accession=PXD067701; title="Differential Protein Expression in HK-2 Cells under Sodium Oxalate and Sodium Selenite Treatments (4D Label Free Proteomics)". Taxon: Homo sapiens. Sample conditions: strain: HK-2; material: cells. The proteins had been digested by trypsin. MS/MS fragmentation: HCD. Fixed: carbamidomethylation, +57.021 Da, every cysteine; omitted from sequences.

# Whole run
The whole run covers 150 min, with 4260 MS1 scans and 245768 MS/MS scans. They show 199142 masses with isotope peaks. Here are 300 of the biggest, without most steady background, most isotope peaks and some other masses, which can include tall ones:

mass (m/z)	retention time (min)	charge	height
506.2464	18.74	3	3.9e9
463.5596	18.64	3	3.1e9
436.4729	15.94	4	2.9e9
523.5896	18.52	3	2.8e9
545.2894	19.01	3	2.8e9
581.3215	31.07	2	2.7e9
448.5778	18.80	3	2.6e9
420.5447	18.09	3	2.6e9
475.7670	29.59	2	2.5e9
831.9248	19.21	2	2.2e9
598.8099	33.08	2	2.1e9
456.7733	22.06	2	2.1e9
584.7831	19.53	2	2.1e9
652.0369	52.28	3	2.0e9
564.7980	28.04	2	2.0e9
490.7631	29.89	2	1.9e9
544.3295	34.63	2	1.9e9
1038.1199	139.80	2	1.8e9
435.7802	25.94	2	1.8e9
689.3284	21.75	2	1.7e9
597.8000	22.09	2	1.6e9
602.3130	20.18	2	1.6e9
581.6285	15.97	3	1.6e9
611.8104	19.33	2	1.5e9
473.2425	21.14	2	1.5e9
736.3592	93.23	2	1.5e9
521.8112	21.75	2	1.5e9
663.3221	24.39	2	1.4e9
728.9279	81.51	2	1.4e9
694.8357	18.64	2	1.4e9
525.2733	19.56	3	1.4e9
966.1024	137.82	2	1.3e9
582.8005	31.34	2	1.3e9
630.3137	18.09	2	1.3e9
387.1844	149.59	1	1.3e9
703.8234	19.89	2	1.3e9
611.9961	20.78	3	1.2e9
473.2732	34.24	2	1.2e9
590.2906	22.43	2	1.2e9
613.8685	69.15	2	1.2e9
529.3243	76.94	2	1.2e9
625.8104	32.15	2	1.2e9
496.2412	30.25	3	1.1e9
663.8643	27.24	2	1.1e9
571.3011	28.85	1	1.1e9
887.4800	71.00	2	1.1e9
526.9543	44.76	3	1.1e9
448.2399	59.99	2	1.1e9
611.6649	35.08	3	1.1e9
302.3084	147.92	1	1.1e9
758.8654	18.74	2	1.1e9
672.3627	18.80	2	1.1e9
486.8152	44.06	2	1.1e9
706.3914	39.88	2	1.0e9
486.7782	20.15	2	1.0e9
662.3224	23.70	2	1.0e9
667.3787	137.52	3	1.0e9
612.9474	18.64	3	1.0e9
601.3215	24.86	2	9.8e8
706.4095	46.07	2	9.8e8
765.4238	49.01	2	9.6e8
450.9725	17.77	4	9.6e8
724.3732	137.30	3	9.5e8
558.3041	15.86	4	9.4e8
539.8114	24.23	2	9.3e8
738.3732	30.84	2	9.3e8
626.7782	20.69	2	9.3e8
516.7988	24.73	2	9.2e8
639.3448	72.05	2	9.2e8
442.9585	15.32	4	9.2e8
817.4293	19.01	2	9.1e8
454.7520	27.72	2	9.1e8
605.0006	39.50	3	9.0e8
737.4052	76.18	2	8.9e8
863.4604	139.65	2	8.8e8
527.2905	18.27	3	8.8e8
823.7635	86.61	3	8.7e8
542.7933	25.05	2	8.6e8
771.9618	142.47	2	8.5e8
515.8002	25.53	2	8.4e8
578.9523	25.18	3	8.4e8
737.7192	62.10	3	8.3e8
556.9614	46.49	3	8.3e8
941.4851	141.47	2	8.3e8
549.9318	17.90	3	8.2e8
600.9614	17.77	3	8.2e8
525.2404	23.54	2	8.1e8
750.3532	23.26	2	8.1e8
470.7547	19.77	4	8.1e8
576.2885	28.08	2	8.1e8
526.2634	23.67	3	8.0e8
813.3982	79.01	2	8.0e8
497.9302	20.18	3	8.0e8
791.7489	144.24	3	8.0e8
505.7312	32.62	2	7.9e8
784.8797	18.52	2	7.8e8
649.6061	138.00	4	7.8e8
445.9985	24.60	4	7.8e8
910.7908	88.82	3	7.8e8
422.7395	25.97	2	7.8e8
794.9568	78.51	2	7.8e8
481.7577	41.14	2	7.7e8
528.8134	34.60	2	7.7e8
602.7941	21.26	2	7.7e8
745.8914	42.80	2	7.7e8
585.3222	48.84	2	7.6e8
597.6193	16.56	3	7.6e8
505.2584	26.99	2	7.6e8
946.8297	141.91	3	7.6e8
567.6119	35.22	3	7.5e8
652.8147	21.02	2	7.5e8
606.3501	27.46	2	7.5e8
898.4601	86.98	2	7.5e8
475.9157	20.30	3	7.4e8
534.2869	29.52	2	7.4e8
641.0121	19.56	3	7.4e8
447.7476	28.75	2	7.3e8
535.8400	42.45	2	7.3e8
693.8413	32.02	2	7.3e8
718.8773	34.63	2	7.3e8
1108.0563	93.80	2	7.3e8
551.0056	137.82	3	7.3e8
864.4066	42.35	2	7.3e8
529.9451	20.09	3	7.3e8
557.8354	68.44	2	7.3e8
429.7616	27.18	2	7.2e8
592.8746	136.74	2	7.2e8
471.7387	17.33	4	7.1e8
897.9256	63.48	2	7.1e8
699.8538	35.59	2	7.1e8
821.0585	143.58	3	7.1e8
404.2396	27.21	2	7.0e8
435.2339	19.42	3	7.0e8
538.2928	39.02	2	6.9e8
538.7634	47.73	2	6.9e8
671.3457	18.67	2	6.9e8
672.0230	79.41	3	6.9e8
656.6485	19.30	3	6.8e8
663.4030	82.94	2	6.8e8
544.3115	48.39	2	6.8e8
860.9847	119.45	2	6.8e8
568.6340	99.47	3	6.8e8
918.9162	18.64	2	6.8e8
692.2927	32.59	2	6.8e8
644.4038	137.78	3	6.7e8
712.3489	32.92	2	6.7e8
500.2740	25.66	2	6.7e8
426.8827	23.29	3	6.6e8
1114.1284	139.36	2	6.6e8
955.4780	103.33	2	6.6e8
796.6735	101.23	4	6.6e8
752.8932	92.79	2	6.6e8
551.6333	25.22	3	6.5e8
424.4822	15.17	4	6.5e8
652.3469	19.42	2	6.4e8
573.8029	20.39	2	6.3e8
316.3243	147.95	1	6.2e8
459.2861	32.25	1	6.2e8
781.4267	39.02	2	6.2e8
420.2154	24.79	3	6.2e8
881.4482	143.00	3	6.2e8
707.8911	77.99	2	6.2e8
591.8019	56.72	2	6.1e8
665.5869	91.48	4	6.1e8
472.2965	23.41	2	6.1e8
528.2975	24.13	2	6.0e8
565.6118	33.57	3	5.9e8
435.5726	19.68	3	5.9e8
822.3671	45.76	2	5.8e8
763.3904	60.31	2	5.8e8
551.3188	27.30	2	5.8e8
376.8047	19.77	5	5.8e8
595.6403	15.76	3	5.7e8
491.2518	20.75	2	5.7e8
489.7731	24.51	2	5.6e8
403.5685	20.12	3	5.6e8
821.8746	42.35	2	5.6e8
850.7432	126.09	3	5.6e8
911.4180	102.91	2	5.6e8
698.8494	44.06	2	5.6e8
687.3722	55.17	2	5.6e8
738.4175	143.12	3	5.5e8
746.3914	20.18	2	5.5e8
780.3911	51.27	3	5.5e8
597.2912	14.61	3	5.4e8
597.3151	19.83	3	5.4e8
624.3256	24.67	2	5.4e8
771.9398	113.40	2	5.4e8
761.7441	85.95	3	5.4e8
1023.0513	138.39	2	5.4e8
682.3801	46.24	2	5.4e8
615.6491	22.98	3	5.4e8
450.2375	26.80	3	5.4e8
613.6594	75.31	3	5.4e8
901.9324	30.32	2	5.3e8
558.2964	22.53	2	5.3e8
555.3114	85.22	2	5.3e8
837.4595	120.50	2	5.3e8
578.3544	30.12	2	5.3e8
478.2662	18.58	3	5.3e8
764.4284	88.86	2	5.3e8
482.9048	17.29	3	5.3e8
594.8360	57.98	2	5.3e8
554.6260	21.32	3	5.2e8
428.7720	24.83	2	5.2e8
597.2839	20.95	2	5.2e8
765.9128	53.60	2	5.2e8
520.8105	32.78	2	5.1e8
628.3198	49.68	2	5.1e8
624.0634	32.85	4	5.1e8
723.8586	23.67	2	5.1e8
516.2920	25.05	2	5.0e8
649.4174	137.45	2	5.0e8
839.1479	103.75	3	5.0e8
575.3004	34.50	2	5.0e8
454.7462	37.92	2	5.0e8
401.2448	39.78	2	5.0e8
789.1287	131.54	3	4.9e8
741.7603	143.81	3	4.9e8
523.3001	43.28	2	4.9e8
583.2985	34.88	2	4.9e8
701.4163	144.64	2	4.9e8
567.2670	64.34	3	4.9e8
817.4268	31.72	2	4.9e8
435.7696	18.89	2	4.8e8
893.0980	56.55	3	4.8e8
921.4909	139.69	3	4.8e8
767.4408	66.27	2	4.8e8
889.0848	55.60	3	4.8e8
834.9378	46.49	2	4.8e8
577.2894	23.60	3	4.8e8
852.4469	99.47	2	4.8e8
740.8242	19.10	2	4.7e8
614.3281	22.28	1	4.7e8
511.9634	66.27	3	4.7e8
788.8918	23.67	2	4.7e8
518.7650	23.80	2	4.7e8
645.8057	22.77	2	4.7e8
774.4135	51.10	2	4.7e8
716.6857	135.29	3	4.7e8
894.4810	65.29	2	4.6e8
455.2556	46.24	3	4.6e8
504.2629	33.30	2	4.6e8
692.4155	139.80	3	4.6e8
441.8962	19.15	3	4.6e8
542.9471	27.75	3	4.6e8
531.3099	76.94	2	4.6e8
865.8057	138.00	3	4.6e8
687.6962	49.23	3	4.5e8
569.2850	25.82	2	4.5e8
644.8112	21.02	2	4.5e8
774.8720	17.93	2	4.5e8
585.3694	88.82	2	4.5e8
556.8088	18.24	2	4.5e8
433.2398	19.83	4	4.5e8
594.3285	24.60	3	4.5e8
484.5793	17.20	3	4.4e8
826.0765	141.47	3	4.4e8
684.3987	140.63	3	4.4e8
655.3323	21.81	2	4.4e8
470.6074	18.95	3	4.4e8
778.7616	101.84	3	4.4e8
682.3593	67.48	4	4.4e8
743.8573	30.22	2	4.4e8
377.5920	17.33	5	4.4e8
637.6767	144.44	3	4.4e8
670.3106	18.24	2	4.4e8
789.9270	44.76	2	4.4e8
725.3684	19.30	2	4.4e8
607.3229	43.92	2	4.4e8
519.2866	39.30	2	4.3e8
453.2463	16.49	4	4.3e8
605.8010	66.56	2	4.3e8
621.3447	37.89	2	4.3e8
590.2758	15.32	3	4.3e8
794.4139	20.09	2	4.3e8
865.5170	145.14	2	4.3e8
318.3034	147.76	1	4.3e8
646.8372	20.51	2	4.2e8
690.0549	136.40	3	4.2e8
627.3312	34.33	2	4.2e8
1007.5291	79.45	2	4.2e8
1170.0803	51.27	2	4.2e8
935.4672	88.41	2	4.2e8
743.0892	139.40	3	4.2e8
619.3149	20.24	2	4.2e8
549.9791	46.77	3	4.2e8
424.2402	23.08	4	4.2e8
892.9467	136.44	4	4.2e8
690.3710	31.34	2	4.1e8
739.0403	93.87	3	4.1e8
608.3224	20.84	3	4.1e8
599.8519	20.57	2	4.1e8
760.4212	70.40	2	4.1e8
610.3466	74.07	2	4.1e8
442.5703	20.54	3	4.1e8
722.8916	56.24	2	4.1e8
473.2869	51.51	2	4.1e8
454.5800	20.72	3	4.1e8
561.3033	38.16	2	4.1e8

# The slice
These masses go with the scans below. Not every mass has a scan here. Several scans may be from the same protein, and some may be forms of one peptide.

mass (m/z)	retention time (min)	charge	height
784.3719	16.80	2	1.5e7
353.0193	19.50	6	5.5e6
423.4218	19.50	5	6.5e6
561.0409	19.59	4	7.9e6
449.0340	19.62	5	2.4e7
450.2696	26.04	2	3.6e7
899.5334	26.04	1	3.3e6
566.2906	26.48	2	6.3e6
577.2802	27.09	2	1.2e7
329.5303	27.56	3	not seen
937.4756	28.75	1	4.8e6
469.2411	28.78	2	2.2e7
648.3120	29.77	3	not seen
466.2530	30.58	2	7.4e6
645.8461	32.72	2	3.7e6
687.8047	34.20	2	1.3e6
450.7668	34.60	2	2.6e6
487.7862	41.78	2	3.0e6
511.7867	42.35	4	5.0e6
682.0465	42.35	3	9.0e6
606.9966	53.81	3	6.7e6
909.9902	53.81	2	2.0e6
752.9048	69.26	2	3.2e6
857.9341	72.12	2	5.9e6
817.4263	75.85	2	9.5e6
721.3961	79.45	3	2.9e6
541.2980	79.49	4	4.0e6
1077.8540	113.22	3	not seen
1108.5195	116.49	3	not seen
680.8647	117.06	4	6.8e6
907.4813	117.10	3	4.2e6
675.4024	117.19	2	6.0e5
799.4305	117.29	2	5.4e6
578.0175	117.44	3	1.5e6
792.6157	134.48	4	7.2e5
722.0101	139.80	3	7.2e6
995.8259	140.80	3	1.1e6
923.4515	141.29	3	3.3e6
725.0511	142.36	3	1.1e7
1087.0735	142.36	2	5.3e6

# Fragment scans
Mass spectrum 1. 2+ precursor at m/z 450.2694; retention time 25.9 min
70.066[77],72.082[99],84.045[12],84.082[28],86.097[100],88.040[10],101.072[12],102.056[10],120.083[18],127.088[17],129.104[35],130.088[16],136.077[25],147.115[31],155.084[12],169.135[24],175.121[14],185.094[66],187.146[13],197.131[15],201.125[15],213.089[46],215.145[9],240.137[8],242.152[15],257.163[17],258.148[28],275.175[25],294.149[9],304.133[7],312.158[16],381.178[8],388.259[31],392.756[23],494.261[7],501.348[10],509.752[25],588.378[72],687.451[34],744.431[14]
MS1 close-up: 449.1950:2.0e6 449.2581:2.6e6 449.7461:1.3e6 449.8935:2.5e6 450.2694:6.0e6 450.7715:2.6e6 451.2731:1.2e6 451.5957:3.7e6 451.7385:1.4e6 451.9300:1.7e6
Peak identities: {"147.115": "y1 +K", "275.175": "y2 +Q", "388.259": "y3 +I", "501.348": "y4 +I", "588.378": "y5 +S", "687.451": "y6 +V", "392.756": "y7(2+) +P", "213.089": "b2 +DP", "312.158": "b3 +V", "129.104": "y1-H2O", "130.088": "y1-NH3", "257.163": "y2-H2O", "258.148": "y2-NH3", "294.149": "b3-H2O", "381.178": "b4-H2O", "494.261": "b5-H2O", "88.040": "a1", "185.094": "a2", "169.135": "int(PV-CO)", "197.131": "int(PV)", "201.125": "int(SI)", "242.152": "int(IQ)", "70.066": "P immonium", "72.082": "V immonium", "84.045": "Q-NH3 immonium", "84.082": "K-NH3 immonium", "86.097": "L/I immonium", "101.072": "Q immonium"}
Matches:
1. DPVSIIQK (0.99)
From: Isoleucine--tRNA ligase, cytoplasmic (IARS1, P41252)

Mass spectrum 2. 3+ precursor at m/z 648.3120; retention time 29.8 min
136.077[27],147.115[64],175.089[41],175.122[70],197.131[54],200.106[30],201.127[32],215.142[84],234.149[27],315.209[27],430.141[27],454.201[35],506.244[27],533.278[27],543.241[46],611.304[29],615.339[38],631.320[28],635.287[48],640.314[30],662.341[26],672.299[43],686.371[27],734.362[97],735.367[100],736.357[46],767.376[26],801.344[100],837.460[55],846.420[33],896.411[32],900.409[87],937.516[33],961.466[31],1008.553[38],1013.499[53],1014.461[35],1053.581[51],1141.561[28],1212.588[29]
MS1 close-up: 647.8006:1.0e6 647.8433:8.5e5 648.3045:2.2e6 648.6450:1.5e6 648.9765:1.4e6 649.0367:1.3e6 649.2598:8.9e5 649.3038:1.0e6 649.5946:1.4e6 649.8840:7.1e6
Peak identities: {"175.122": "y1 +R", "672.299": "y5", "801.344": "y6 +E", "900.409": "y7 +V", "1013.499": "y8 +L", "1141.561": "y9 +Q", "1212.588": "y10 +A", "736.357": "y12(2+) +MQ", "454.201": "b4-H2O", "215.142": "a2"}
Matches:
1. ELNDMQAQLVEECAHR (0.90)

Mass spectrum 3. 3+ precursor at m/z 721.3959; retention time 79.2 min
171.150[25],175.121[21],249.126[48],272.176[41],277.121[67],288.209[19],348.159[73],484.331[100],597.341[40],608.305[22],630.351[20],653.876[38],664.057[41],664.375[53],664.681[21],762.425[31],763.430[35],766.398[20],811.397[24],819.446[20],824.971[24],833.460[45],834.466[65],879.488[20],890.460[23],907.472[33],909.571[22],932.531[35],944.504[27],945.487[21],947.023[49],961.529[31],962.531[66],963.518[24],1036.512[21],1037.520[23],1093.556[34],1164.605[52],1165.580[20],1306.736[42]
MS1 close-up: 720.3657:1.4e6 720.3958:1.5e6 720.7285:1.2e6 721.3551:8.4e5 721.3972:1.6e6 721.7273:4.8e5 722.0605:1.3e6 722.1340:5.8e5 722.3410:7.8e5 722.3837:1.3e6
Peak identities: {"1306.736": "y12", "653.876": "y12(2+)", "824.971": "y16(2+)", "947.023": "y18(2+) +PF"}
Matches:
1. DGPPFATGLPHYGHILAGTIK (0.50)
From: Isoleucine--tRNA ligase, cytoplasmic (IARS1, P41252), if the peptide is right

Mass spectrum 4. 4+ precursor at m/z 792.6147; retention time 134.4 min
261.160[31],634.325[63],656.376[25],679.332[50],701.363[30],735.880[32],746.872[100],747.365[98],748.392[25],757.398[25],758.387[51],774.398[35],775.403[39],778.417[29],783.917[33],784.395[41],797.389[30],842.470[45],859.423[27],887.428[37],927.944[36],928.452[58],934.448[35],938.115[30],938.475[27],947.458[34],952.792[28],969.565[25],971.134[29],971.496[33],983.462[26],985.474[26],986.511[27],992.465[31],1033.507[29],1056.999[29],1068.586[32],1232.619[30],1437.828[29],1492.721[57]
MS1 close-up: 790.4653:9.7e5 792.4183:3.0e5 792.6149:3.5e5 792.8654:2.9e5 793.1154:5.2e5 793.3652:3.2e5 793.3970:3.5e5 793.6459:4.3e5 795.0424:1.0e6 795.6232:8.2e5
Peak identities: {"261.160": "y2 +NK", "634.325": "y5 +PFE", "797.389": "y6 +Y", "934.448": "y7 +H", "1033.507": "y8 +V", "1232.619": "y10 +AQ", "1492.721": "y12 +PY", "746.872": "y12(2+)", "927.944": "y16(2+)", "992.465": "y17(2+) +E", "983.462": "y17-H2O(2+)", "1056.999": "y18-H2O(2+)", "928.452": "y16(2+) iso1"}
Matches:
1. ISEVFDCWFESGSMPYAQVHYPFENK (0.90)
From: Isoleucine--tRNA ligase, cytoplasmic (IARS1, P41252)

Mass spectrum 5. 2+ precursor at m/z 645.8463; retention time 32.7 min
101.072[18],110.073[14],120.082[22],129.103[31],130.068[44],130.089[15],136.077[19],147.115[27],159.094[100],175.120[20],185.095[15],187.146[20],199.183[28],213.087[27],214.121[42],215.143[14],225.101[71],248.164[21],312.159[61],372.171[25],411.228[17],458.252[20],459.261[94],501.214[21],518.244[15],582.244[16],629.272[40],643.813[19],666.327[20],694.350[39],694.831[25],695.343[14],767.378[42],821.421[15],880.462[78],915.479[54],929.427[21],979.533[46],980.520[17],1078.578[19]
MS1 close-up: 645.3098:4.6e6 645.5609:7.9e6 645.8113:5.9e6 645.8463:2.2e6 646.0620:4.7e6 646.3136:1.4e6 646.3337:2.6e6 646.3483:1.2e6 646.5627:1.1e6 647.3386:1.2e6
Peak identities: {"175.120": "y1 +R", "666.327": "y5", "767.378": "y6 +T", "880.462": "y7 +L", "979.533": "y8 +V", "213.087": "b2 +DP", "312.159": "b3 +V", "411.228": "b4 +V", "185.095": "a2", "101.072": "Q immonium", "136.077": "Y immonium"}
Matches:
1. DPVVLTYQAER (0.99)
From: CCR4-NOT transcription complex subunit 1 (CNOT1, A5YKK6)

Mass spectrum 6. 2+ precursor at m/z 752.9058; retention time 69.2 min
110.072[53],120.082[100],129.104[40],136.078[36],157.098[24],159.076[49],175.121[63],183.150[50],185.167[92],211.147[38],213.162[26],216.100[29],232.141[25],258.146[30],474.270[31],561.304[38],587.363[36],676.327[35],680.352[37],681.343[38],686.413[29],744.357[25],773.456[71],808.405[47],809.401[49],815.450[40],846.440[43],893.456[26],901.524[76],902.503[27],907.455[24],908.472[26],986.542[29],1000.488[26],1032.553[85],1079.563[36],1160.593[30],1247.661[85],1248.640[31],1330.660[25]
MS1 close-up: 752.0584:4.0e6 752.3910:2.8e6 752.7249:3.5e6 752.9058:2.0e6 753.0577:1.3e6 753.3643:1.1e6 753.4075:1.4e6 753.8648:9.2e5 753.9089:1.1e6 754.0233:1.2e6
Peak identities: {"175.121": "y1 +R", "232.141": "y2 +G", "474.270": "y4 +EL", "686.413": "y6 +VI", "773.456": "y7 +S", "901.524": "y8 +Q", "1032.553": "y9 +M", "1160.593": "y10 +Q", "1247.661": "y11 +S", "159.076": "b2 +SA", "258.146": "b3 +V", "1330.660": "b13"}
Matches:
1. SAVSQMQSVIELGR (0.99)
From: Isoleucine--tRNA ligase, cytoplasmic (IARS1, P41252)

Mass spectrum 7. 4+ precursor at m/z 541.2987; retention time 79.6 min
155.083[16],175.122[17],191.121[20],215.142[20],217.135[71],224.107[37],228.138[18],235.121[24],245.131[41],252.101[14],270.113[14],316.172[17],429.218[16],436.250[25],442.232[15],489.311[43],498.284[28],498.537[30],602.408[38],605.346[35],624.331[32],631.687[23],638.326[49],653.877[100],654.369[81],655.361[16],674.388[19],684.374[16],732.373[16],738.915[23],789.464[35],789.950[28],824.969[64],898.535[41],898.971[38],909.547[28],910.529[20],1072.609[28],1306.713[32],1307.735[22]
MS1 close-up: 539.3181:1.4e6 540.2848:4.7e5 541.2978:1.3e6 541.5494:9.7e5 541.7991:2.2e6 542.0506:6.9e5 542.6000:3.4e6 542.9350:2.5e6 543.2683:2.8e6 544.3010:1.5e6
Peak identities: {"489.311": "y5", "909.547": "y9", "1072.609": "y10 +Y", "605.346": "y11(2+) +H", "1306.713": "y12 +P", "653.877": "y12(2+)", "436.250": "y12(3+)", "738.915": "y14(2+) +GL", "789.464": "y15(2+) +T", "824.969": "y16(2+) +A", "631.687": "y18(3+) +PF", "498.284": "y19(4+) +P", "270.113": "b3 +DGP", "252.101": "b3-H2O", "498.537": "y19(4+) iso1"}
Matches:
1. DGPPFATGLPHYGHILAGTIK (0.90)
From: Isoleucine--tRNA ligase, cytoplasmic (IARS1, P41252)

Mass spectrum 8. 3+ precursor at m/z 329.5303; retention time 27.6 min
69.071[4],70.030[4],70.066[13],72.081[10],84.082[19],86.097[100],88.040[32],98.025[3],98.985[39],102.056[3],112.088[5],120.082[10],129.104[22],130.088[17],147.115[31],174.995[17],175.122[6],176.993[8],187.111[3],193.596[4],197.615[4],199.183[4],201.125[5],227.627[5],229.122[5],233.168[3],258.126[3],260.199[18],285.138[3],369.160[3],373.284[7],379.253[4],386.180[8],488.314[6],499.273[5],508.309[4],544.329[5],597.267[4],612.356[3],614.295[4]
Peak identities: {"147.115": "y1 +K", "260.199": "y2 +L", "373.284": "y3 +L", "488.314": "y4 +D", "379.253": "y6(2+) +RL", "386.180": "b3 +DNR", "193.596": "b3(2+)", "499.273": "b4 +L", "614.295": "b5 +D", "129.104": "y1-H2O", "130.088": "y1-NH3", "369.160": "b3-NH3", "597.267": "b5-NH3", "88.040": "a1", "201.125": "int(LD-CO)", "229.122": "int(LD)", "84.082": "K-NH3 immonium", "86.097": "L/I immonium", "112.088": "R-NH3 immonium"}
Matches:
1. DNRLDLLK (0.99)
From: Isoleucine--tRNA ligase, cytoplasmic (IARS1, P41252)

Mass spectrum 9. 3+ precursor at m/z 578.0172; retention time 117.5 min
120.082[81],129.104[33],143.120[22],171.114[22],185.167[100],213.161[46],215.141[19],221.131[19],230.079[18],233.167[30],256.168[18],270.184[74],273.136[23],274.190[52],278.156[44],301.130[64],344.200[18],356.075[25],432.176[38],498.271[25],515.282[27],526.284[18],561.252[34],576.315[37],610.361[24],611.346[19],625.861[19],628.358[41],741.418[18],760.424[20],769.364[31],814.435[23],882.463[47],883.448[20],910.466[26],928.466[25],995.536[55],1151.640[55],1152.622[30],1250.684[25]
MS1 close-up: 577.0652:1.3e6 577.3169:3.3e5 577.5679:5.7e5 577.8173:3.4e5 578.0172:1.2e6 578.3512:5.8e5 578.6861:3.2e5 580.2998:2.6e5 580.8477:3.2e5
Peak identities: {"274.190": "y2 +VR", "526.284": "y4 +HD", "769.364": "y6 +QD", "995.536": "y8 +LL", "498.271": "y8(2+)", "1151.640": "y10 +GV", "576.315": "y10(2+)", "1250.684": "y11 +V", "213.161": "b2 +VL", "270.184": "b3 +G", "185.167": "a2", "256.168": "int(VVG)"}
Matches:
1. VLGIVVGVLLQDHDVR (0.90)
From: CCR4-NOT transcription complex subunit 1 (CNOT1, A5YKK6)

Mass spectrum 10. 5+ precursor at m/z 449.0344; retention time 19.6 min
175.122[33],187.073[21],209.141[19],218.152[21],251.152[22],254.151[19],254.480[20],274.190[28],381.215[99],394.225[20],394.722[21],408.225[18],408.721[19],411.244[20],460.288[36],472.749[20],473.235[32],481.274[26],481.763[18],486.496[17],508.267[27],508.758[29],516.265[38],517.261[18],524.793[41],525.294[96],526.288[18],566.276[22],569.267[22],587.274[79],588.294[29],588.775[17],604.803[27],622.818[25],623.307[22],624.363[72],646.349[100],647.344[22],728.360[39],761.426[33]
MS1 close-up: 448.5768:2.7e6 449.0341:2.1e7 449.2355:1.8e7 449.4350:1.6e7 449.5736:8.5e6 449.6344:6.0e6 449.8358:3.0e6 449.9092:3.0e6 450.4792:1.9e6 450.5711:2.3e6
Peak identities: {"175.122": "y1 +R", "274.190": "y2 +V", "411.244": "y3 +H", "525.294": "y4 +N", "624.363": "y5 +V", "761.426": "y6 +H", "381.215": "y6(2+)", "254.480": "y6(3+)", "481.274": "y8(2+) +SI", "524.793": "y9(2+) +S", "604.803": "y10(2+) +C", "517.261": "b9(2+)", "394.225": "y3-NH3", "508.267": "y4-NH3", "566.276": "b5-NH3", "408.225": "b7-H2O(2+)", "408.721": "b7-NH3(2+)", "472.749": "b8-H2O(2+)", "473.235": "b8-NH3(2+)", "508.758": "b9-NH3(2+)", "588.775": "b10-NH3(2+)", "251.152": "int(HI)"}
Matches:
1. QGIFHIHEACSSIHVNHVR (0.99)
From: Isoform 4 of Acyl-coenzyme A thioesterase 9, mitochondrial (ACOT9, Q9Y305-4)

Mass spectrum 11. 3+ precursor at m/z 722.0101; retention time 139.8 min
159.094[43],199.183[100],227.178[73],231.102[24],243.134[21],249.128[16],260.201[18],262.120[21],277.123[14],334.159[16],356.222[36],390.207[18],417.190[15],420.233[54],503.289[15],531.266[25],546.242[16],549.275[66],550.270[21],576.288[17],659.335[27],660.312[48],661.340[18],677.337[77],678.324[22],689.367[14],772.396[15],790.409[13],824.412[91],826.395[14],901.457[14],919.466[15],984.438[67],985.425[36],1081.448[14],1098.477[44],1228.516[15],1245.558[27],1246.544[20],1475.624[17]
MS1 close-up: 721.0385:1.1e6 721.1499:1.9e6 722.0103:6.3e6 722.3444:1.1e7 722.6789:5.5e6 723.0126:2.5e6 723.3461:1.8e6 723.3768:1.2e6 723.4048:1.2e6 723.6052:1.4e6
Peak identities: {"260.201": "y2 +LK", "420.233": "y3 +C", "549.275": "y4 +E", "677.337": "y5 +Q", "824.412": "y6 +F", "984.438": "y7 +C", "1098.477": "y8 +N", "1245.558": "y9 +F", "1475.624": "y11 +TE", "227.178": "b2 +IL", "356.222": "b3 +E", "503.289": "b4 +F", "689.367": "b5 +W", "790.409": "b6 +T", "919.466": "b7 +E", "531.266": "y4-H2O", "659.335": "y5-H2O", "660.312": "y5-NH3", "1081.448": "y8-NH3", "1228.516": "y9-NH3", "772.396": "b6-H2O", "901.457": "b7-H2O", "199.183": "a2", "231.102": "int(TE)", "243.134": "int(LE)", "249.128": "int(EF-CO)", "262.120": "int(FN)", "277.123": "int(EF)", "334.159": "int(FW)", "390.207": "int(LEF)", "576.288": "int(LEFW)", "159.094": "W immonium"}
Matches:
1. ILEFWTEFNCFQECLK (0.99)
From: Isoleucine--tRNA ligase, cytoplasmic (IARS1, P41252)

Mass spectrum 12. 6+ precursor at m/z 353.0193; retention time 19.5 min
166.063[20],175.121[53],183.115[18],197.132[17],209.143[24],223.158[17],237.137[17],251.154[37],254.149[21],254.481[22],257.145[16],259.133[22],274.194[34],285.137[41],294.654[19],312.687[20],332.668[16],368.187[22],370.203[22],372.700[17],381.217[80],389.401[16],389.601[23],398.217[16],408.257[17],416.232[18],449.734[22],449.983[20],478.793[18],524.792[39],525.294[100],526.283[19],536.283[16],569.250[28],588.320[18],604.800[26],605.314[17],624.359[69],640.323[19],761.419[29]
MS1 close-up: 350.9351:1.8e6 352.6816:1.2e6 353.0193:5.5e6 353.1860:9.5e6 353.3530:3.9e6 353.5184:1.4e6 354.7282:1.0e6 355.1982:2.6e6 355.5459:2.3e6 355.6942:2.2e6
Against scan 10, the neutral mass is about 128.06 Da lighter. Recurring here: scan 10's y2, y4, y5, y6, y6(2+), y6(3+), y9(2+) and y10(2+).
Peak identities: {"175.121": "y1 +R", "274.194": "y2 +V", "525.294": "y4 +NH", "624.359": "y5 +V", "312.687": "y5(2+)", "761.419": "y6 +H", "381.217": "y6(2+)", "254.481": "y6(3+)", "524.792": "y9(2+) +SSI", "604.800": "y10(2+) +C", "640.323": "y11(2+) +A", "372.700": "y6-NH3(2+)", "209.143": "int(HV-CO)", "223.158": "int(HI-CO)", "237.137": "int(HV)", "251.154": "int(HI)", "285.137": "int(FH)"}
Matches:
1. GIFHIHEACSSIHVNHVR (0.90)
From: Isoform 4 of Acyl-coenzyme A thioesterase 9, mitochondrial (ACOT9, Q9Y305-4)

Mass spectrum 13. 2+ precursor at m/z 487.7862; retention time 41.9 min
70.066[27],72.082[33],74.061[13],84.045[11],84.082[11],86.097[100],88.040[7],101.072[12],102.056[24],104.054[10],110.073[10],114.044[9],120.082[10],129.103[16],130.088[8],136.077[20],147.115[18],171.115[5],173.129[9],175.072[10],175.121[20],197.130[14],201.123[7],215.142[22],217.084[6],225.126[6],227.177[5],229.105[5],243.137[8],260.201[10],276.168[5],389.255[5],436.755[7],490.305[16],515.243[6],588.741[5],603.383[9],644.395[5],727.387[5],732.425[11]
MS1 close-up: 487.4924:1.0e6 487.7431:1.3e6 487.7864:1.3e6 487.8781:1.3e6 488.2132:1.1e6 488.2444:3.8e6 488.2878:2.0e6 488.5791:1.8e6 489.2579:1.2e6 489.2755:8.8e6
Peak identities: {"175.121": "y1 +R", "276.168": "y2 +T", "389.255": "y3 +L", "490.305": "y4 +T", "603.383": "y5 +I", "732.425": "y6 +E", "243.137": "b2 +EL", "225.126": "b2-H2O", "102.056": "a1", "215.142": "a2", "74.061": "T immonium", "84.045": "E-H2O immonium", "86.097": "L/I immonium"}
Matches:
1. ELEITLTR (0.95)
2. LEELTNKK (0.05)
From: Isoleucine--tRNA ligase, cytoplasmic (IARS1, P41252)

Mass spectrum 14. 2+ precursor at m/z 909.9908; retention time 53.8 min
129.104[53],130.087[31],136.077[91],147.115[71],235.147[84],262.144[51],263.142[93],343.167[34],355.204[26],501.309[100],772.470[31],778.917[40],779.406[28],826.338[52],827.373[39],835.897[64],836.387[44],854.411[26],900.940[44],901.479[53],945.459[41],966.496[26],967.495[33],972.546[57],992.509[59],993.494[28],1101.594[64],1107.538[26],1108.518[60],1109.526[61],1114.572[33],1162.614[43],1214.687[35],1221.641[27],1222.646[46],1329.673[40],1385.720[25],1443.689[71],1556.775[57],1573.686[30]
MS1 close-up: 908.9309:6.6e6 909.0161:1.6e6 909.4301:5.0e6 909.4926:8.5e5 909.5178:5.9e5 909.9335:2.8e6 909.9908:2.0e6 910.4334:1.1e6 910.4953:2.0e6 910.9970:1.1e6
Peak identities: {"147.115": "y1 +K", "501.309": "y4 +PEK", "772.470": "y7 +ASL", "972.546": "y9 +AE", "1101.594": "y10 +E", "1214.687": "y11 +L", "778.917": "y14(2+) +LND", "263.142": "b2 +YV", "129.104": "y1-H2O", "130.087": "y1-NH3", "235.147": "a2", "901.479": "parent-NH3(2+)", "343.167": "int(LND)", "355.204": "int(PEK)", "136.077": "Y immonium"}
Matches:
1. YVLNDLEAEASLPEKK (0.90)
From: Nucleolar protein 16 (NOP16, Q9Y3C1)

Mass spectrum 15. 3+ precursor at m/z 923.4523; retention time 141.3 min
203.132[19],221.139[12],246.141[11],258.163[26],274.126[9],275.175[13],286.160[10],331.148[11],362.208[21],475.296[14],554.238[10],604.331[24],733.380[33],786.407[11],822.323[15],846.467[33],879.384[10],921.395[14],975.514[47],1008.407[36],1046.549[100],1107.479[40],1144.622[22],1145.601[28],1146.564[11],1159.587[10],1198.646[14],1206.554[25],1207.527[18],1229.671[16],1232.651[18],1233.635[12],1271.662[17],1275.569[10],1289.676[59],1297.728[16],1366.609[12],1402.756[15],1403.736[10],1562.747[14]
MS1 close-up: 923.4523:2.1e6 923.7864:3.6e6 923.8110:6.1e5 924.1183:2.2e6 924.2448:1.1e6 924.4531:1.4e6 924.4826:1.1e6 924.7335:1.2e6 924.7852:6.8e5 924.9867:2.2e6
Peak identities: {"275.175": "y3 +GAK", "362.208": "y4 +S", "475.296": "y5 +L", "604.331": "y6 +E", "733.380": "y7 +E", "846.467": "y8 +L", "975.514": "y9 +E", "1046.549": "y10 +A", "1145.601": "y11 +V", "1232.651": "y12 +S", "1289.676": "y13 +G", "1402.756": "y14 +I", "286.160": "b2 +WV", "1008.407": "b8", "1107.479": "b9 +V", "1206.554": "b10 +V", "1271.662": "y13-H2O", "258.163": "a2", "274.126": "int(CI)", "331.148": "int(CIG)"}
Matches:
1. WVSDDFEEVVCIGSVAELEELSGAK (0.99)
From: Isoleucine--tRNA ligase, cytoplasmic (IARS1, P41252)

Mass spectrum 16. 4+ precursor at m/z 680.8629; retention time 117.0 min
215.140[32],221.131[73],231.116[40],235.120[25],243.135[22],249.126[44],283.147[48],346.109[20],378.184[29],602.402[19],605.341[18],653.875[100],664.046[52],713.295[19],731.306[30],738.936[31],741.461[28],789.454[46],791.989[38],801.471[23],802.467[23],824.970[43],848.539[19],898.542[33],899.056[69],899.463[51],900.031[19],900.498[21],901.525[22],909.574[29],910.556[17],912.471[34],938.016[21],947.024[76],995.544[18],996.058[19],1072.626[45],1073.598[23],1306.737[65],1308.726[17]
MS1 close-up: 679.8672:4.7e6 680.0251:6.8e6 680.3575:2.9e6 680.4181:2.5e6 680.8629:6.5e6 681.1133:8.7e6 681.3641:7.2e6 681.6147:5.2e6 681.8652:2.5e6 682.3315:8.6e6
Compared with scan 7, this peptide measures about 558.26 Da heavier. Shared peaks include scan 7's y10, y11(2+), y12, y12(2+), y15(2+) and y16(2+).
Peak identities: {"602.402": "y6", "909.574": "y9 +GHI", "1072.626": "y10 +Y", "605.341": "y11(2+) +H", "1306.737": "y12 +P", "653.875": "y12(2+)", "738.936": "y14(2+) +GL", "789.454": "y15(2+) +T", "824.970": "y16(2+) +A", "947.024": "y18(2+) +PF", "995.544": "y19(2+) +P", "664.046": "y19(3+)", "249.126": "b2 +FT", "731.306": "b6", "938.016": "y18-H2O(2+)", "231.116": "b2-H2O", "378.184": "b3-H2O", "713.295": "b6-H2O", "221.131": "a2", "215.140": "int(TI)", "235.120": "int(PH)"}
Matches:
1. FTFYDGPPFATGLPHYGHILAGTIK (0.90)
From: Isoleucine--tRNA ligase, cytoplasmic (IARS1, P41252)

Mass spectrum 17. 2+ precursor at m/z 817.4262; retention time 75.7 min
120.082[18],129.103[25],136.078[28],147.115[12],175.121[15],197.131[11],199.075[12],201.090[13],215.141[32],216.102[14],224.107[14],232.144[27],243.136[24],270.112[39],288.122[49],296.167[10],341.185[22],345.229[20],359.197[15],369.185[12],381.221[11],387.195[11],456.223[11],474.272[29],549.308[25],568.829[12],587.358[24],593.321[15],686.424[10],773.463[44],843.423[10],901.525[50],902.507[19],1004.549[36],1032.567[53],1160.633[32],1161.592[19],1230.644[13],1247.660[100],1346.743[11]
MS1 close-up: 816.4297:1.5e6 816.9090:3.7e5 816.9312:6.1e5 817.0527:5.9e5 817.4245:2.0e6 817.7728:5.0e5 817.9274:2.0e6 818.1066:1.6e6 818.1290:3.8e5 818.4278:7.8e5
Against scan 6, the neutral mass is about 129.04 Da heavier. The peaks in common include that scan's y1, y2, y4, y6, y7, y8, y9 and y11. Moved by the same mass: scan 6's b2 to 288.122 (b3 here), b3 to 387.195 (b4 here).
Peak identities: {"175.121": "y1 +R", "232.144": "y2 +G", "345.229": "y3 +L", "474.272": "y4 +E", "587.358": "y5 +I", "686.424": "y6 +V", "773.463": "y7 +S", "901.525": "y8 +Q", "1032.567": "y9 +M", "1160.633": "y10 +Q", "1247.660": "y11 +S", "1346.743": "y12 +V", "288.122": "b3 +ESA", "387.195": "b4 +V", "1230.644": "y11-NH3", "199.075": "b2-H2O", "270.112": "b3-H2O", "369.185": "b4-H2O", "359.197": "a4", "215.141": "int(IE-CO)", "216.102": "int(SQ)", "243.136": "int(IE)"}
Matches:
1. ESAVSQMQSVIELGR (0.99)
From: Isoleucine--tRNA ligase, cytoplasmic (IARS1, P41252)

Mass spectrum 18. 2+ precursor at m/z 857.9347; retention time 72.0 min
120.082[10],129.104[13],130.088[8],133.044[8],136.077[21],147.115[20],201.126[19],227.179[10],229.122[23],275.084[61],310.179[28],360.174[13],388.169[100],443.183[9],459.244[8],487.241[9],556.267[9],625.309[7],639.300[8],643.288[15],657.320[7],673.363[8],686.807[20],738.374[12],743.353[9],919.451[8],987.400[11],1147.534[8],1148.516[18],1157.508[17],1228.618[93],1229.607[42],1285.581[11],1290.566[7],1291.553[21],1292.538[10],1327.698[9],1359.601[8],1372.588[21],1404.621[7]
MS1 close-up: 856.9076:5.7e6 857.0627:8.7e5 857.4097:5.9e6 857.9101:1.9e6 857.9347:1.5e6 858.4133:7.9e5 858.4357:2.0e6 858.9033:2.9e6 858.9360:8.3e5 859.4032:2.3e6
Peak identities: {"147.115": "y1 +K", "310.179": "y2 +Y", "673.363": "y5 +TVY", "1228.618": "y10", "1327.698": "y11 +V", "275.084": "b2 +CN", "388.169": "b3 +L", "487.241": "b4 +V", "129.104": "y1-H2O", "130.088": "y1-NH3", "133.044": "a1", "360.174": "a3", "459.244": "a4", "201.126": "int(TV)", "443.183": "int(PTDE)", "556.267": "int(PTDEI)", "657.320": "int(PTDEIT)", "136.077": "Y immonium"}
Matches:
1. CNLVPTDEITVYYK (0.90)
From: Isoleucine--tRNA ligase, cytoplasmic (IARS1, P41252)

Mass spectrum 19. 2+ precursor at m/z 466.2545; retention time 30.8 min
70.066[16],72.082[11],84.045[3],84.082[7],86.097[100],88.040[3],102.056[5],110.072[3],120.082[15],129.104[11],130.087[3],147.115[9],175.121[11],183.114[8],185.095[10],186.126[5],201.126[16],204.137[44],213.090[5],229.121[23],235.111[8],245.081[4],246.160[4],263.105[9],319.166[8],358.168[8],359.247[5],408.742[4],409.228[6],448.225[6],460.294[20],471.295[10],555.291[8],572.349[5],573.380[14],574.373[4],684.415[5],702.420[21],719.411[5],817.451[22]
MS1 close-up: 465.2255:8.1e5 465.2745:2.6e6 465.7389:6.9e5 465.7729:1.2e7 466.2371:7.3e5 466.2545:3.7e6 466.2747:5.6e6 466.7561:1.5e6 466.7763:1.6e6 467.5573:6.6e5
Peak identities: {"147.115": "y1 +K", "471.295": "y4 +PNL", "572.349": "y5 +T", "719.411": "y6 +F", "408.742": "y7(2+) +P", "213.090": "b2 +DP", "129.104": "y1-H2O", "130.087": "y1-NH3", "88.040": "a1", "185.095": "a2", "70.066": "P immonium", "84.082": "K-NH3 immonium", "86.097": "L/I immonium", "120.082": "F immonium"}
Matches:
1. DPFTPNLK (0.85)
From: CCR4-NOT transcription complex subunit 1 (CNOT1, A5YKK6)

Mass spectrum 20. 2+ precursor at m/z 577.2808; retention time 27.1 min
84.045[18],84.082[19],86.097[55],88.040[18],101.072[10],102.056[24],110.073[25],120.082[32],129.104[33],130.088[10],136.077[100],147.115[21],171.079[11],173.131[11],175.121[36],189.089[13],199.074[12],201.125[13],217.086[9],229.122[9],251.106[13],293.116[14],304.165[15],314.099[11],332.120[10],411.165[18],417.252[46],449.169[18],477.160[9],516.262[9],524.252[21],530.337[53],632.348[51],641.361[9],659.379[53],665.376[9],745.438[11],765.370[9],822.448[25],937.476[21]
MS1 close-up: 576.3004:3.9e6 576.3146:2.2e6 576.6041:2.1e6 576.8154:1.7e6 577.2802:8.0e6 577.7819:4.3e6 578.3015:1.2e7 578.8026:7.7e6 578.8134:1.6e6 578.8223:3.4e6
Peak identities: {"175.121": "y1 +R", "304.165": "y2 +E", "417.252": "y3 +L", "530.337": "y4 +I", "659.379": "y5 +E", "822.448": "y6 +Y", "937.476": "y7 +D", "217.086": "b2 +ES", "199.074": "b2-H2O", "314.099": "b3-H2O", "102.056": "a1", "189.089": "a2", "293.116": "int(YE)", "84.045": "E-H2O immonium", "86.097": "L/I immonium", "88.040": "D immonium", "136.077": "Y immonium"}
Matches:
1. ESDYEILER (0.99)
From: Isoleucine--tRNA ligase, cytoplasmic (IARS1, P41252)

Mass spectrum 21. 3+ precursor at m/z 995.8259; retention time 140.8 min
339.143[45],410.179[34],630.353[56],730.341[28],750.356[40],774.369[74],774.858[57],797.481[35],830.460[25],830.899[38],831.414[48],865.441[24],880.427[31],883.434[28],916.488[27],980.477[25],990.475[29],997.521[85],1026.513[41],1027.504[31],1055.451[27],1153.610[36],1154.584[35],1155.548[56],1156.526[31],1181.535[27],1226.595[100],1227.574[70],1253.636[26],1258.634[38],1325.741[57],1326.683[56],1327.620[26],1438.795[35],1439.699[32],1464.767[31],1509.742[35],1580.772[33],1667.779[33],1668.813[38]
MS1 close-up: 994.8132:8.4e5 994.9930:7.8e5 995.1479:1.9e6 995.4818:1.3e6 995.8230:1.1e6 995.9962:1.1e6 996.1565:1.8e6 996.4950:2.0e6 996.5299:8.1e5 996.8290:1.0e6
Peak identities: {"750.356": "y6", "1155.548": "y9 +EYL", "1226.595": "y10 +A", "1509.742": "y13 +ALV", "1580.772": "y14 +A", "339.143": "b3 +SNH", "410.179": "b4 +A", "1181.535": "b11", "774.369": "b15(2+)", "830.899": "b16(2+) +L", "880.427": "b17(2+) +V", "980.477": "b19(2+) +AE", "1227.574": "b23(2+)"}
Matches:
1. SNHAEAAQCLVHSAALVAEYLSMLEDR (0.90)
From: Dedicator of cytokinesis protein 7 (DOCK7, Q96N67)

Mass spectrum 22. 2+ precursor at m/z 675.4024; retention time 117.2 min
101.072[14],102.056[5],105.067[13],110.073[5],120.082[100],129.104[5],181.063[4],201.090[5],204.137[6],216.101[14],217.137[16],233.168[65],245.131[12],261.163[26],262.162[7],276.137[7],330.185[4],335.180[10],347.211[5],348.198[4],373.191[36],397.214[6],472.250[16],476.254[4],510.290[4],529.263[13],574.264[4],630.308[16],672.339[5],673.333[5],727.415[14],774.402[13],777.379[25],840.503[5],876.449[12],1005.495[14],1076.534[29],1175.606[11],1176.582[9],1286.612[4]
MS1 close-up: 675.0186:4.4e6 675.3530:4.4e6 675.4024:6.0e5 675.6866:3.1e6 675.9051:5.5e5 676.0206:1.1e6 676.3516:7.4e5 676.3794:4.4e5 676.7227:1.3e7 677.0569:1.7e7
Peak identities: {"727.415": "y6", "840.503": "y7 +L", "397.214": "b4", "510.290": "b5 +L"}
Matches:
1. LPDALLPNLLDR (0.50)
From: Dedicator of cytokinesis protein 7 (DOCK7, Q96N67), if the peptide is right

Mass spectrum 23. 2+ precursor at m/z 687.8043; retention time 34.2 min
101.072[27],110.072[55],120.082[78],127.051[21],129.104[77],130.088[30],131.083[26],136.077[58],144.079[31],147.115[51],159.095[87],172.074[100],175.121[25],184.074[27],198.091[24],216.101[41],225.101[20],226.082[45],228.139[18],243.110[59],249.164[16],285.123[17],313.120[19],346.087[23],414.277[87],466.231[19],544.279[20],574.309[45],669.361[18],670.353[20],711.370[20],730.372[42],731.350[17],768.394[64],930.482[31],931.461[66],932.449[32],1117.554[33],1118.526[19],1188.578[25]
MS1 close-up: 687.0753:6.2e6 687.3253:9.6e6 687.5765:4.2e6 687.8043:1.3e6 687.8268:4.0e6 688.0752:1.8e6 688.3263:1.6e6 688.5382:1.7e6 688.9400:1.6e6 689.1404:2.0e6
Peak identities: {"147.115": "y1 +K", "129.104": "y1-H2O", "130.088": "y1-NH3", "101.072": "Q immonium", "120.082": "F immonium"}
Matches:
1. EFNCFQECLK (0.45)
From: Isoleucine--tRNA ligase, cytoplasmic (IARS1, P41252), if the peptide is right

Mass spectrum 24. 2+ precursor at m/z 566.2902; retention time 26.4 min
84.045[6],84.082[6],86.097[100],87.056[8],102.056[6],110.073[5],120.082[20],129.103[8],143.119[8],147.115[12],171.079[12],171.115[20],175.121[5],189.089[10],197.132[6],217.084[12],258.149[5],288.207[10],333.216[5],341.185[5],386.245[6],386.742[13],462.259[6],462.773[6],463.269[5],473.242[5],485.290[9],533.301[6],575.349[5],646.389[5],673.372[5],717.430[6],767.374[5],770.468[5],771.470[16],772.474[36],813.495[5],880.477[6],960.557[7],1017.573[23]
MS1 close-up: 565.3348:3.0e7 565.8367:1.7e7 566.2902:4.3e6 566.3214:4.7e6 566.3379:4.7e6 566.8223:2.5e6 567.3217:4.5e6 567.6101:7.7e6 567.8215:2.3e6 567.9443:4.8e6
Peak identities: -
Matches: no reliable match

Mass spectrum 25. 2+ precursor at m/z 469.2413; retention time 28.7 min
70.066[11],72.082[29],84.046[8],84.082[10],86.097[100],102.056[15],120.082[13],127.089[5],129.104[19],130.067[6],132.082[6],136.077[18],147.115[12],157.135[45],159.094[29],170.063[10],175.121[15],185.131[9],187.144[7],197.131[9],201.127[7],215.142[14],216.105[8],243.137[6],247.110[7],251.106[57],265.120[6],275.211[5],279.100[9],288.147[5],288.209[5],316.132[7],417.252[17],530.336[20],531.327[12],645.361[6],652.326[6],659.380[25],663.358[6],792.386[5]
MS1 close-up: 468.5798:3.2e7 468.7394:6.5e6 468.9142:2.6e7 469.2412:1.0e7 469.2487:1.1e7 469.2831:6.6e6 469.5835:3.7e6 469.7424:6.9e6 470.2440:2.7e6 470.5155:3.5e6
Relative to scan 20, this peptide measures about 216.08 Da lighter. The peaks in common include scan 20's y1, y3, y4 and y5.
Peak identities: {"175.121": "y1 +R", "417.252": "y3 +LE", "530.336": "y4 +I", "659.380": "y5 +E", "279.100": "b2 +DY", "251.106": "a2", "215.142": "int(EI-CO)", "243.137": "int(EI)", "84.046": "E-H2O immonium", "86.097": "L/I immonium", "102.056": "E immonium", "136.077": "Y immonium"}
Matches:
1. DYEILER (0.95)
From: Isoleucine--tRNA ligase, cytoplasmic (IARS1, P41252)

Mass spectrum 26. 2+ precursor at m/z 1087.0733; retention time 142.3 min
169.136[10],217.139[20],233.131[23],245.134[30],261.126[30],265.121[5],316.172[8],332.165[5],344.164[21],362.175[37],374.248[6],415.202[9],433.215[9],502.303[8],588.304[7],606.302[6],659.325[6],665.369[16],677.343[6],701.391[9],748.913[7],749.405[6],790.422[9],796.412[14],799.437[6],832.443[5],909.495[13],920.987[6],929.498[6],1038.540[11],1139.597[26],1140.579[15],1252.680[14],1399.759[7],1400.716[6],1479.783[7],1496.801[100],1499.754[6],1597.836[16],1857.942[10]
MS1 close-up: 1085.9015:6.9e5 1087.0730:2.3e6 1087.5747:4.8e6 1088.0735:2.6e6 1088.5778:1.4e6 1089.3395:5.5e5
Peak identities: {"374.248": "y3 +NLK", "502.303": "y4 +Q", "665.369": "y5 +Y", "796.412": "y6 +M", "909.495": "y7 +L", "1038.540": "y8 +E", "1139.597": "y9 +T", "1252.680": "y10 +L", "1399.759": "y11 +F", "1496.801": "y12 +P", "748.913": "y12(2+)", "1597.836": "y13 +T", "799.437": "y13(2+)", "1857.942": "y15 +PY", "929.498": "y15(2+)", "245.134": "b2 +LM", "316.172": "b3 +A", "677.343": "b6 +PYT", "1479.783": "y12-NH3", "790.422": "y13-H2O(2+)", "920.987": "y15-NH3(2+)", "659.325": "b6-H2O", "217.139": "a2", "233.131": "int(PY-CO)", "261.126": "int(PY)", "265.121": "int(YT)", "332.165": "int(APY)", "344.164": "int(PYT-H2O)", "362.175": "int(PYT)", "433.215": "int(APYT)", "606.302": "int(PYTPF)", "701.391": "int(PFLTEL)"}
Matches:
1. LMAPYTPFLTELMYQNLK (0.99)
From: Isoleucine--tRNA ligase, cytoplasmic (IARS1, P41252)

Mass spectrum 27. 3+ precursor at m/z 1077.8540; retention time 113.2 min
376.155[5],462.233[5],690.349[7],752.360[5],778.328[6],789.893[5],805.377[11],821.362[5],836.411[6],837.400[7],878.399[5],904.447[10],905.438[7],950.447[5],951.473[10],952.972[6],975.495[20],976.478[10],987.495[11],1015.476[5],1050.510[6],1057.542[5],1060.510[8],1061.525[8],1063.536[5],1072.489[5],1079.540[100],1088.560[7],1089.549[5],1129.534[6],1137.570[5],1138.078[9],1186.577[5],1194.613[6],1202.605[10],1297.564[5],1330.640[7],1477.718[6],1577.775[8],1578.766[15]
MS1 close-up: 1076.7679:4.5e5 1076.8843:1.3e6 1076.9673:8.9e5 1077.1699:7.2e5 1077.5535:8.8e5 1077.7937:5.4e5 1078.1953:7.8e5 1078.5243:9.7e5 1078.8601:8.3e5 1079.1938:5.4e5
Peak identities: {"462.233": "y4", "690.349": "y6 +LD", "805.377": "y7 +D", "904.447": "y8 +V", "975.495": "y9 +A", "1088.560": "y10 +L", "1202.605": "y11 +N", "1477.718": "y13 +FQ", "987.495": "y17(2+)", "821.362": "b16(2+)", "1015.476": "b19(2+) +IFQ", "1072.489": "b20(2+) +N", "1578.766": "y29-H2O(2+)"}
Matches:
1. GSTPSMSTITHSAHMDIFQNLAVDLDTEGR (0.90)
From: CCR4-NOT transcription complex subunit 1 (CNOT1, A5YKK6)

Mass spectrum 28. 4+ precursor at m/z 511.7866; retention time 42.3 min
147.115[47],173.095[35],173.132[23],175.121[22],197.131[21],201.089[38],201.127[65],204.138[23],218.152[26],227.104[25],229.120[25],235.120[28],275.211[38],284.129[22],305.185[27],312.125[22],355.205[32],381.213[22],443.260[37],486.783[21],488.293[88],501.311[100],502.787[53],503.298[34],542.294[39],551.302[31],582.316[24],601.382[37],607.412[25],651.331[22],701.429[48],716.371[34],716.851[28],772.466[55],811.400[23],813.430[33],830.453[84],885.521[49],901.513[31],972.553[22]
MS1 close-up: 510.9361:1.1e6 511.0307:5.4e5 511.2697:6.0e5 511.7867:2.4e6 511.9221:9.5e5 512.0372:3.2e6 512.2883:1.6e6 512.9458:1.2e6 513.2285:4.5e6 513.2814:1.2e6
Compared with scan 14, the neutral mass is about 225.15 Da heavier. Recurring here: that scan's y1, y4, y7 and y9. Moved by the same mass: that scan's b2 to 488.293 (b4 here).
Peak identities: {"147.115": "y1 +K", "275.211": "y2 +K", "501.311": "y4 +PE", "701.429": "y6 +SL", "772.466": "y7 +A", "901.513": "y8 +E", "972.553": "y9 +A", "486.783": "y9(2+)", "551.302": "y10(2+) +E", "488.293": "b4", "601.382": "b5 +L", "830.453": "b7 +ND", "542.294": "y10-H2O(2+)", "813.430": "b7-NH3", "173.095": "int(EA-CO)", "173.132": "int(SL-CO)", "201.089": "int(EA)", "201.127": "int(SL)", "227.104": "int(PE)", "229.120": "int(DL)", "355.205": "int(PEK)"}
Matches:
1. KPYVLNDLEAEASLPEKK (0.99)
From: Nucleolar protein 16 (NOP16, Q9Y3C1)

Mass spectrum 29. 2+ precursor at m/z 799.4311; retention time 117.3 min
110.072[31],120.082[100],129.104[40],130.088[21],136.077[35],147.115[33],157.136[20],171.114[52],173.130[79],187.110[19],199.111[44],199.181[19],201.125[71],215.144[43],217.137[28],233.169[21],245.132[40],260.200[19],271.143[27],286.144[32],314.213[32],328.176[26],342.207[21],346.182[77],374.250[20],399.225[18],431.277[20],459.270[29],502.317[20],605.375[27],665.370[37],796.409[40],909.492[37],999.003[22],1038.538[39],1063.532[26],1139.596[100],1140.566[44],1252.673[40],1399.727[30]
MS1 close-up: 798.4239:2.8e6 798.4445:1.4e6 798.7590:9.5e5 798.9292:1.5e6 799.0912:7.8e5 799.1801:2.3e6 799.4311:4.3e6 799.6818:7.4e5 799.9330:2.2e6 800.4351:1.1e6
Against scan 26, this peptide measures about 575.28 Da lighter. Shared peaks include that scan's y3, y5, y6, y7, y8, y9 and y10.
Peak identities: {"147.115": "y1 +K", "260.200": "y2 +L", "374.250": "y3 +N", "665.370": "y5 +YQ", "796.409": "y6 +M", "909.492": "y7 +L", "1038.538": "y8 +E", "1139.596": "y9 +T", "1252.673": "y10 +L", "1399.727": "y11 +F", "199.111": "b2 +TP", "346.182": "b3 +F", "459.270": "b4 +L", "129.104": "y1-H2O", "130.088": "y1-NH3", "171.114": "a2", "217.137": "int(PF-CO)", "245.132": "int(PF)", "120.082": "F immonium", "136.077": "Y immonium"}
Matches:
1. TPFLTELMYQNLK (0.99)
From: Isoleucine--tRNA ligase, cytoplasmic (IARS1, P41252)

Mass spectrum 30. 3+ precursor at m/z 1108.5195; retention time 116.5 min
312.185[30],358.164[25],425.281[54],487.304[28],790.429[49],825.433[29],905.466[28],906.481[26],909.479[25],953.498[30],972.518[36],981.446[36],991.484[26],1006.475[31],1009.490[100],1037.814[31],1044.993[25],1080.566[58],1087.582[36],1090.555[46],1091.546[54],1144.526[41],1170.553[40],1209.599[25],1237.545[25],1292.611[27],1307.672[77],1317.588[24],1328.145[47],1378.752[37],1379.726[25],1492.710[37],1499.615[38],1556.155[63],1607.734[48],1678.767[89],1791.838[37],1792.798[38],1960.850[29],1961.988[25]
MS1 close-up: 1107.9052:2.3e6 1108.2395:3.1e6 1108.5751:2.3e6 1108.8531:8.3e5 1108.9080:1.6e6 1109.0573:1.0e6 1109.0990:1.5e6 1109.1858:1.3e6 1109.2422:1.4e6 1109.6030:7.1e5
Against scan 4, this peptide measures about 156.11 Da heavier. Shifted by that mass: scan 4's y5 to 790.429 (y6 here), y6 to 953.498 (y7 here), y7 to 1090.555 (y8 here).
Peak identities: {"790.429": "y6", "953.498": "y7 +Y", "1090.555": "y8 +H"}
Matches:
1. ISEVFDCWFESGSMPYAQVHYPFENKR (0.60)
From: Isoleucine--tRNA ligase, cytoplasmic (IARS1, P41252), if the peptide is right

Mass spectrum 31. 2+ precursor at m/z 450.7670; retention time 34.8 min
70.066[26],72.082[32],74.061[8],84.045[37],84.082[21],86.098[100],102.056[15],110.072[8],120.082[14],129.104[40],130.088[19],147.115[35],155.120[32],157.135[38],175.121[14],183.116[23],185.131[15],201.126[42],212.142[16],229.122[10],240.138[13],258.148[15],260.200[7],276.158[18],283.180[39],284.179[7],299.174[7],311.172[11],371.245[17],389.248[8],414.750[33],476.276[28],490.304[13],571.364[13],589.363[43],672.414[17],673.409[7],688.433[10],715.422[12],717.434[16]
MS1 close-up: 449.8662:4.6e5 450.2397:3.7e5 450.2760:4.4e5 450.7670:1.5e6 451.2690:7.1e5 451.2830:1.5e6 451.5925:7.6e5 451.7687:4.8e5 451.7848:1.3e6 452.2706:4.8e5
Peak identities: {"175.121": "y1 +R", "371.245": "y3 +PV", "571.364": "y5 +SI", "672.414": "y6 +T", "229.122": "b2 +DL", "201.126": "a2", "70.066": "P immonium", "72.082": "V immonium", "74.061": "T immonium", "86.098": "L/I immonium"}
Matches:
1. DLTSIPVR (0.55)
From: FAS-associated factor 1 (FAF1, Q9UNN5), if the peptide is right

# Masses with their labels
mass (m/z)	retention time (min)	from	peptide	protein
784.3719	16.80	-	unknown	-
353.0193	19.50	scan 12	GIFHIHEACSSIHVNHVR	ACOT9
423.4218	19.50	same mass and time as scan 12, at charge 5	GIFHIHEACSSIHVNHVR	ACOT9
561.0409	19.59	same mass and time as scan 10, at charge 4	QGIFHIHEACSSIHVNHVR	ACOT9
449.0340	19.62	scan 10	QGIFHIHEACSSIHVNHVR	ACOT9
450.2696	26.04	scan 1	DPVSIIQK	IARS1
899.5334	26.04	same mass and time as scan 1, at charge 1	DPVSIIQK	IARS1
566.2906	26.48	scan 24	unknown	-
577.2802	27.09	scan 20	ESDYEILER	IARS1
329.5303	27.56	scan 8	DNRLDLLK	IARS1
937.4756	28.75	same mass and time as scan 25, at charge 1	DYEILER	IARS1
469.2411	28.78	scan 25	DYEILER	IARS1
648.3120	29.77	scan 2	ELNDMQAQLVEECAHR	-
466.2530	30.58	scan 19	DPFTPNLK	CNOT1
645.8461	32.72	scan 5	DPVVLTYQAER	CNOT1
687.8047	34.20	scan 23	EFNCFQECLK (only a guess)	IARS1, if the peptide is right
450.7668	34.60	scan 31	DLTSIPVR (uncertain)	FAF1, if the peptide is right
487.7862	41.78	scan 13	ELEITLTR	IARS1
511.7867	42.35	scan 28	KPYVLNDLEAEASLPEKK	NOP16
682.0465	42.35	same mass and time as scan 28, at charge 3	KPYVLNDLEAEASLPEKK	NOP16
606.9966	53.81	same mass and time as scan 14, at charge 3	YVLNDLEAEASLPEKK	NOP16
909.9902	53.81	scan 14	YVLNDLEAEASLPEKK	NOP16
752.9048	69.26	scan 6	SAVSQMQSVIELGR	IARS1
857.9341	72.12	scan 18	CNLVPTDEITVYYK	IARS1
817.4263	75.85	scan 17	ESAVSQMQSVIELGR	IARS1
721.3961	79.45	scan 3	DGPPFATGLPHYGHILAGTIK (uncertain)	IARS1, if the peptide is right
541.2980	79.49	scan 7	DGPPFATGLPHYGHILAGTIK	IARS1
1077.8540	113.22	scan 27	GSTPSMSTITHSAHMDIFQNLAVDLDTEGR	CNOT1
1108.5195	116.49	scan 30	ISEVFDCWFESGSMPYAQVHYPFENKR (uncertain)	IARS1, if the peptide is right
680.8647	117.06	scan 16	FTFYDGPPFATGLPHYGHILAGTIK	IARS1
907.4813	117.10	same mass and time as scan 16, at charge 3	FTFYDGPPFATGLPHYGHILAGTIK	IARS1
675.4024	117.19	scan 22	LPDALLPNLLDR (uncertain)	DOCK7, if the peptide is right
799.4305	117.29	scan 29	TPFLTELMYQNLK	IARS1
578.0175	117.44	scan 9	VLGIVVGVLLQDHDVR	CNOT1
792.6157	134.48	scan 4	ISEVFDCWFESGSMPYAQVHYPFENK	IARS1
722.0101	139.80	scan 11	ILEFWTEFNCFQECLK	IARS1
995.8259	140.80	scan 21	SNHAEAAQCLVHSAALVAEYLSMLEDR	DOCK7
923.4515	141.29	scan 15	WVSDDFEEVVCIGSVAELEELSGAK	IARS1
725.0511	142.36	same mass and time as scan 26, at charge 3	LMAPYTPFLTELMYQNLK	IARS1
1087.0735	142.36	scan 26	LMAPYTPFLTELMYQNLK	IARS1

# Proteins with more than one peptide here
- Scans 1, 4, 6, 7, 8, 11, 13, 15, 16, 17, 18, 20, 25, 26 and 29: 15 peptides of Isoleucine--tRNA ligase, cytoplasmic (IARS1, P41252). These scans cover residues 18-33, 41-65, 270-278, 470-494, 520-545, 610-617, 768-785, 819-833, 1001-1014, 1064-1071 and 1106-1113 of its 1262 residues. Scans 3, 23 and 30 may belong here too.
- Scans 5, 9, 19 and 27: 4 peptides of CCR4-NOT transcription complex subunit 1 (CNOT1, A5YKK6). These scans cover residues 1542-1552, 1966-1981, 2144-2151 and 2234-2263 of its 2376 residues.
- Scans 10 and 12: 2 peptides of Isoform 4 of Acyl-coenzyme A thioesterase 9, mitochondrial (ACOT9, Q9Y305-4). These scans cover residues 32-50 of its 448 residues.
- Scans 14 and 28: 2 peptides of Nucleolar protein 16 (NOP16, Q9Y3C1). These scans cover residues 90-107 of its 178 residues.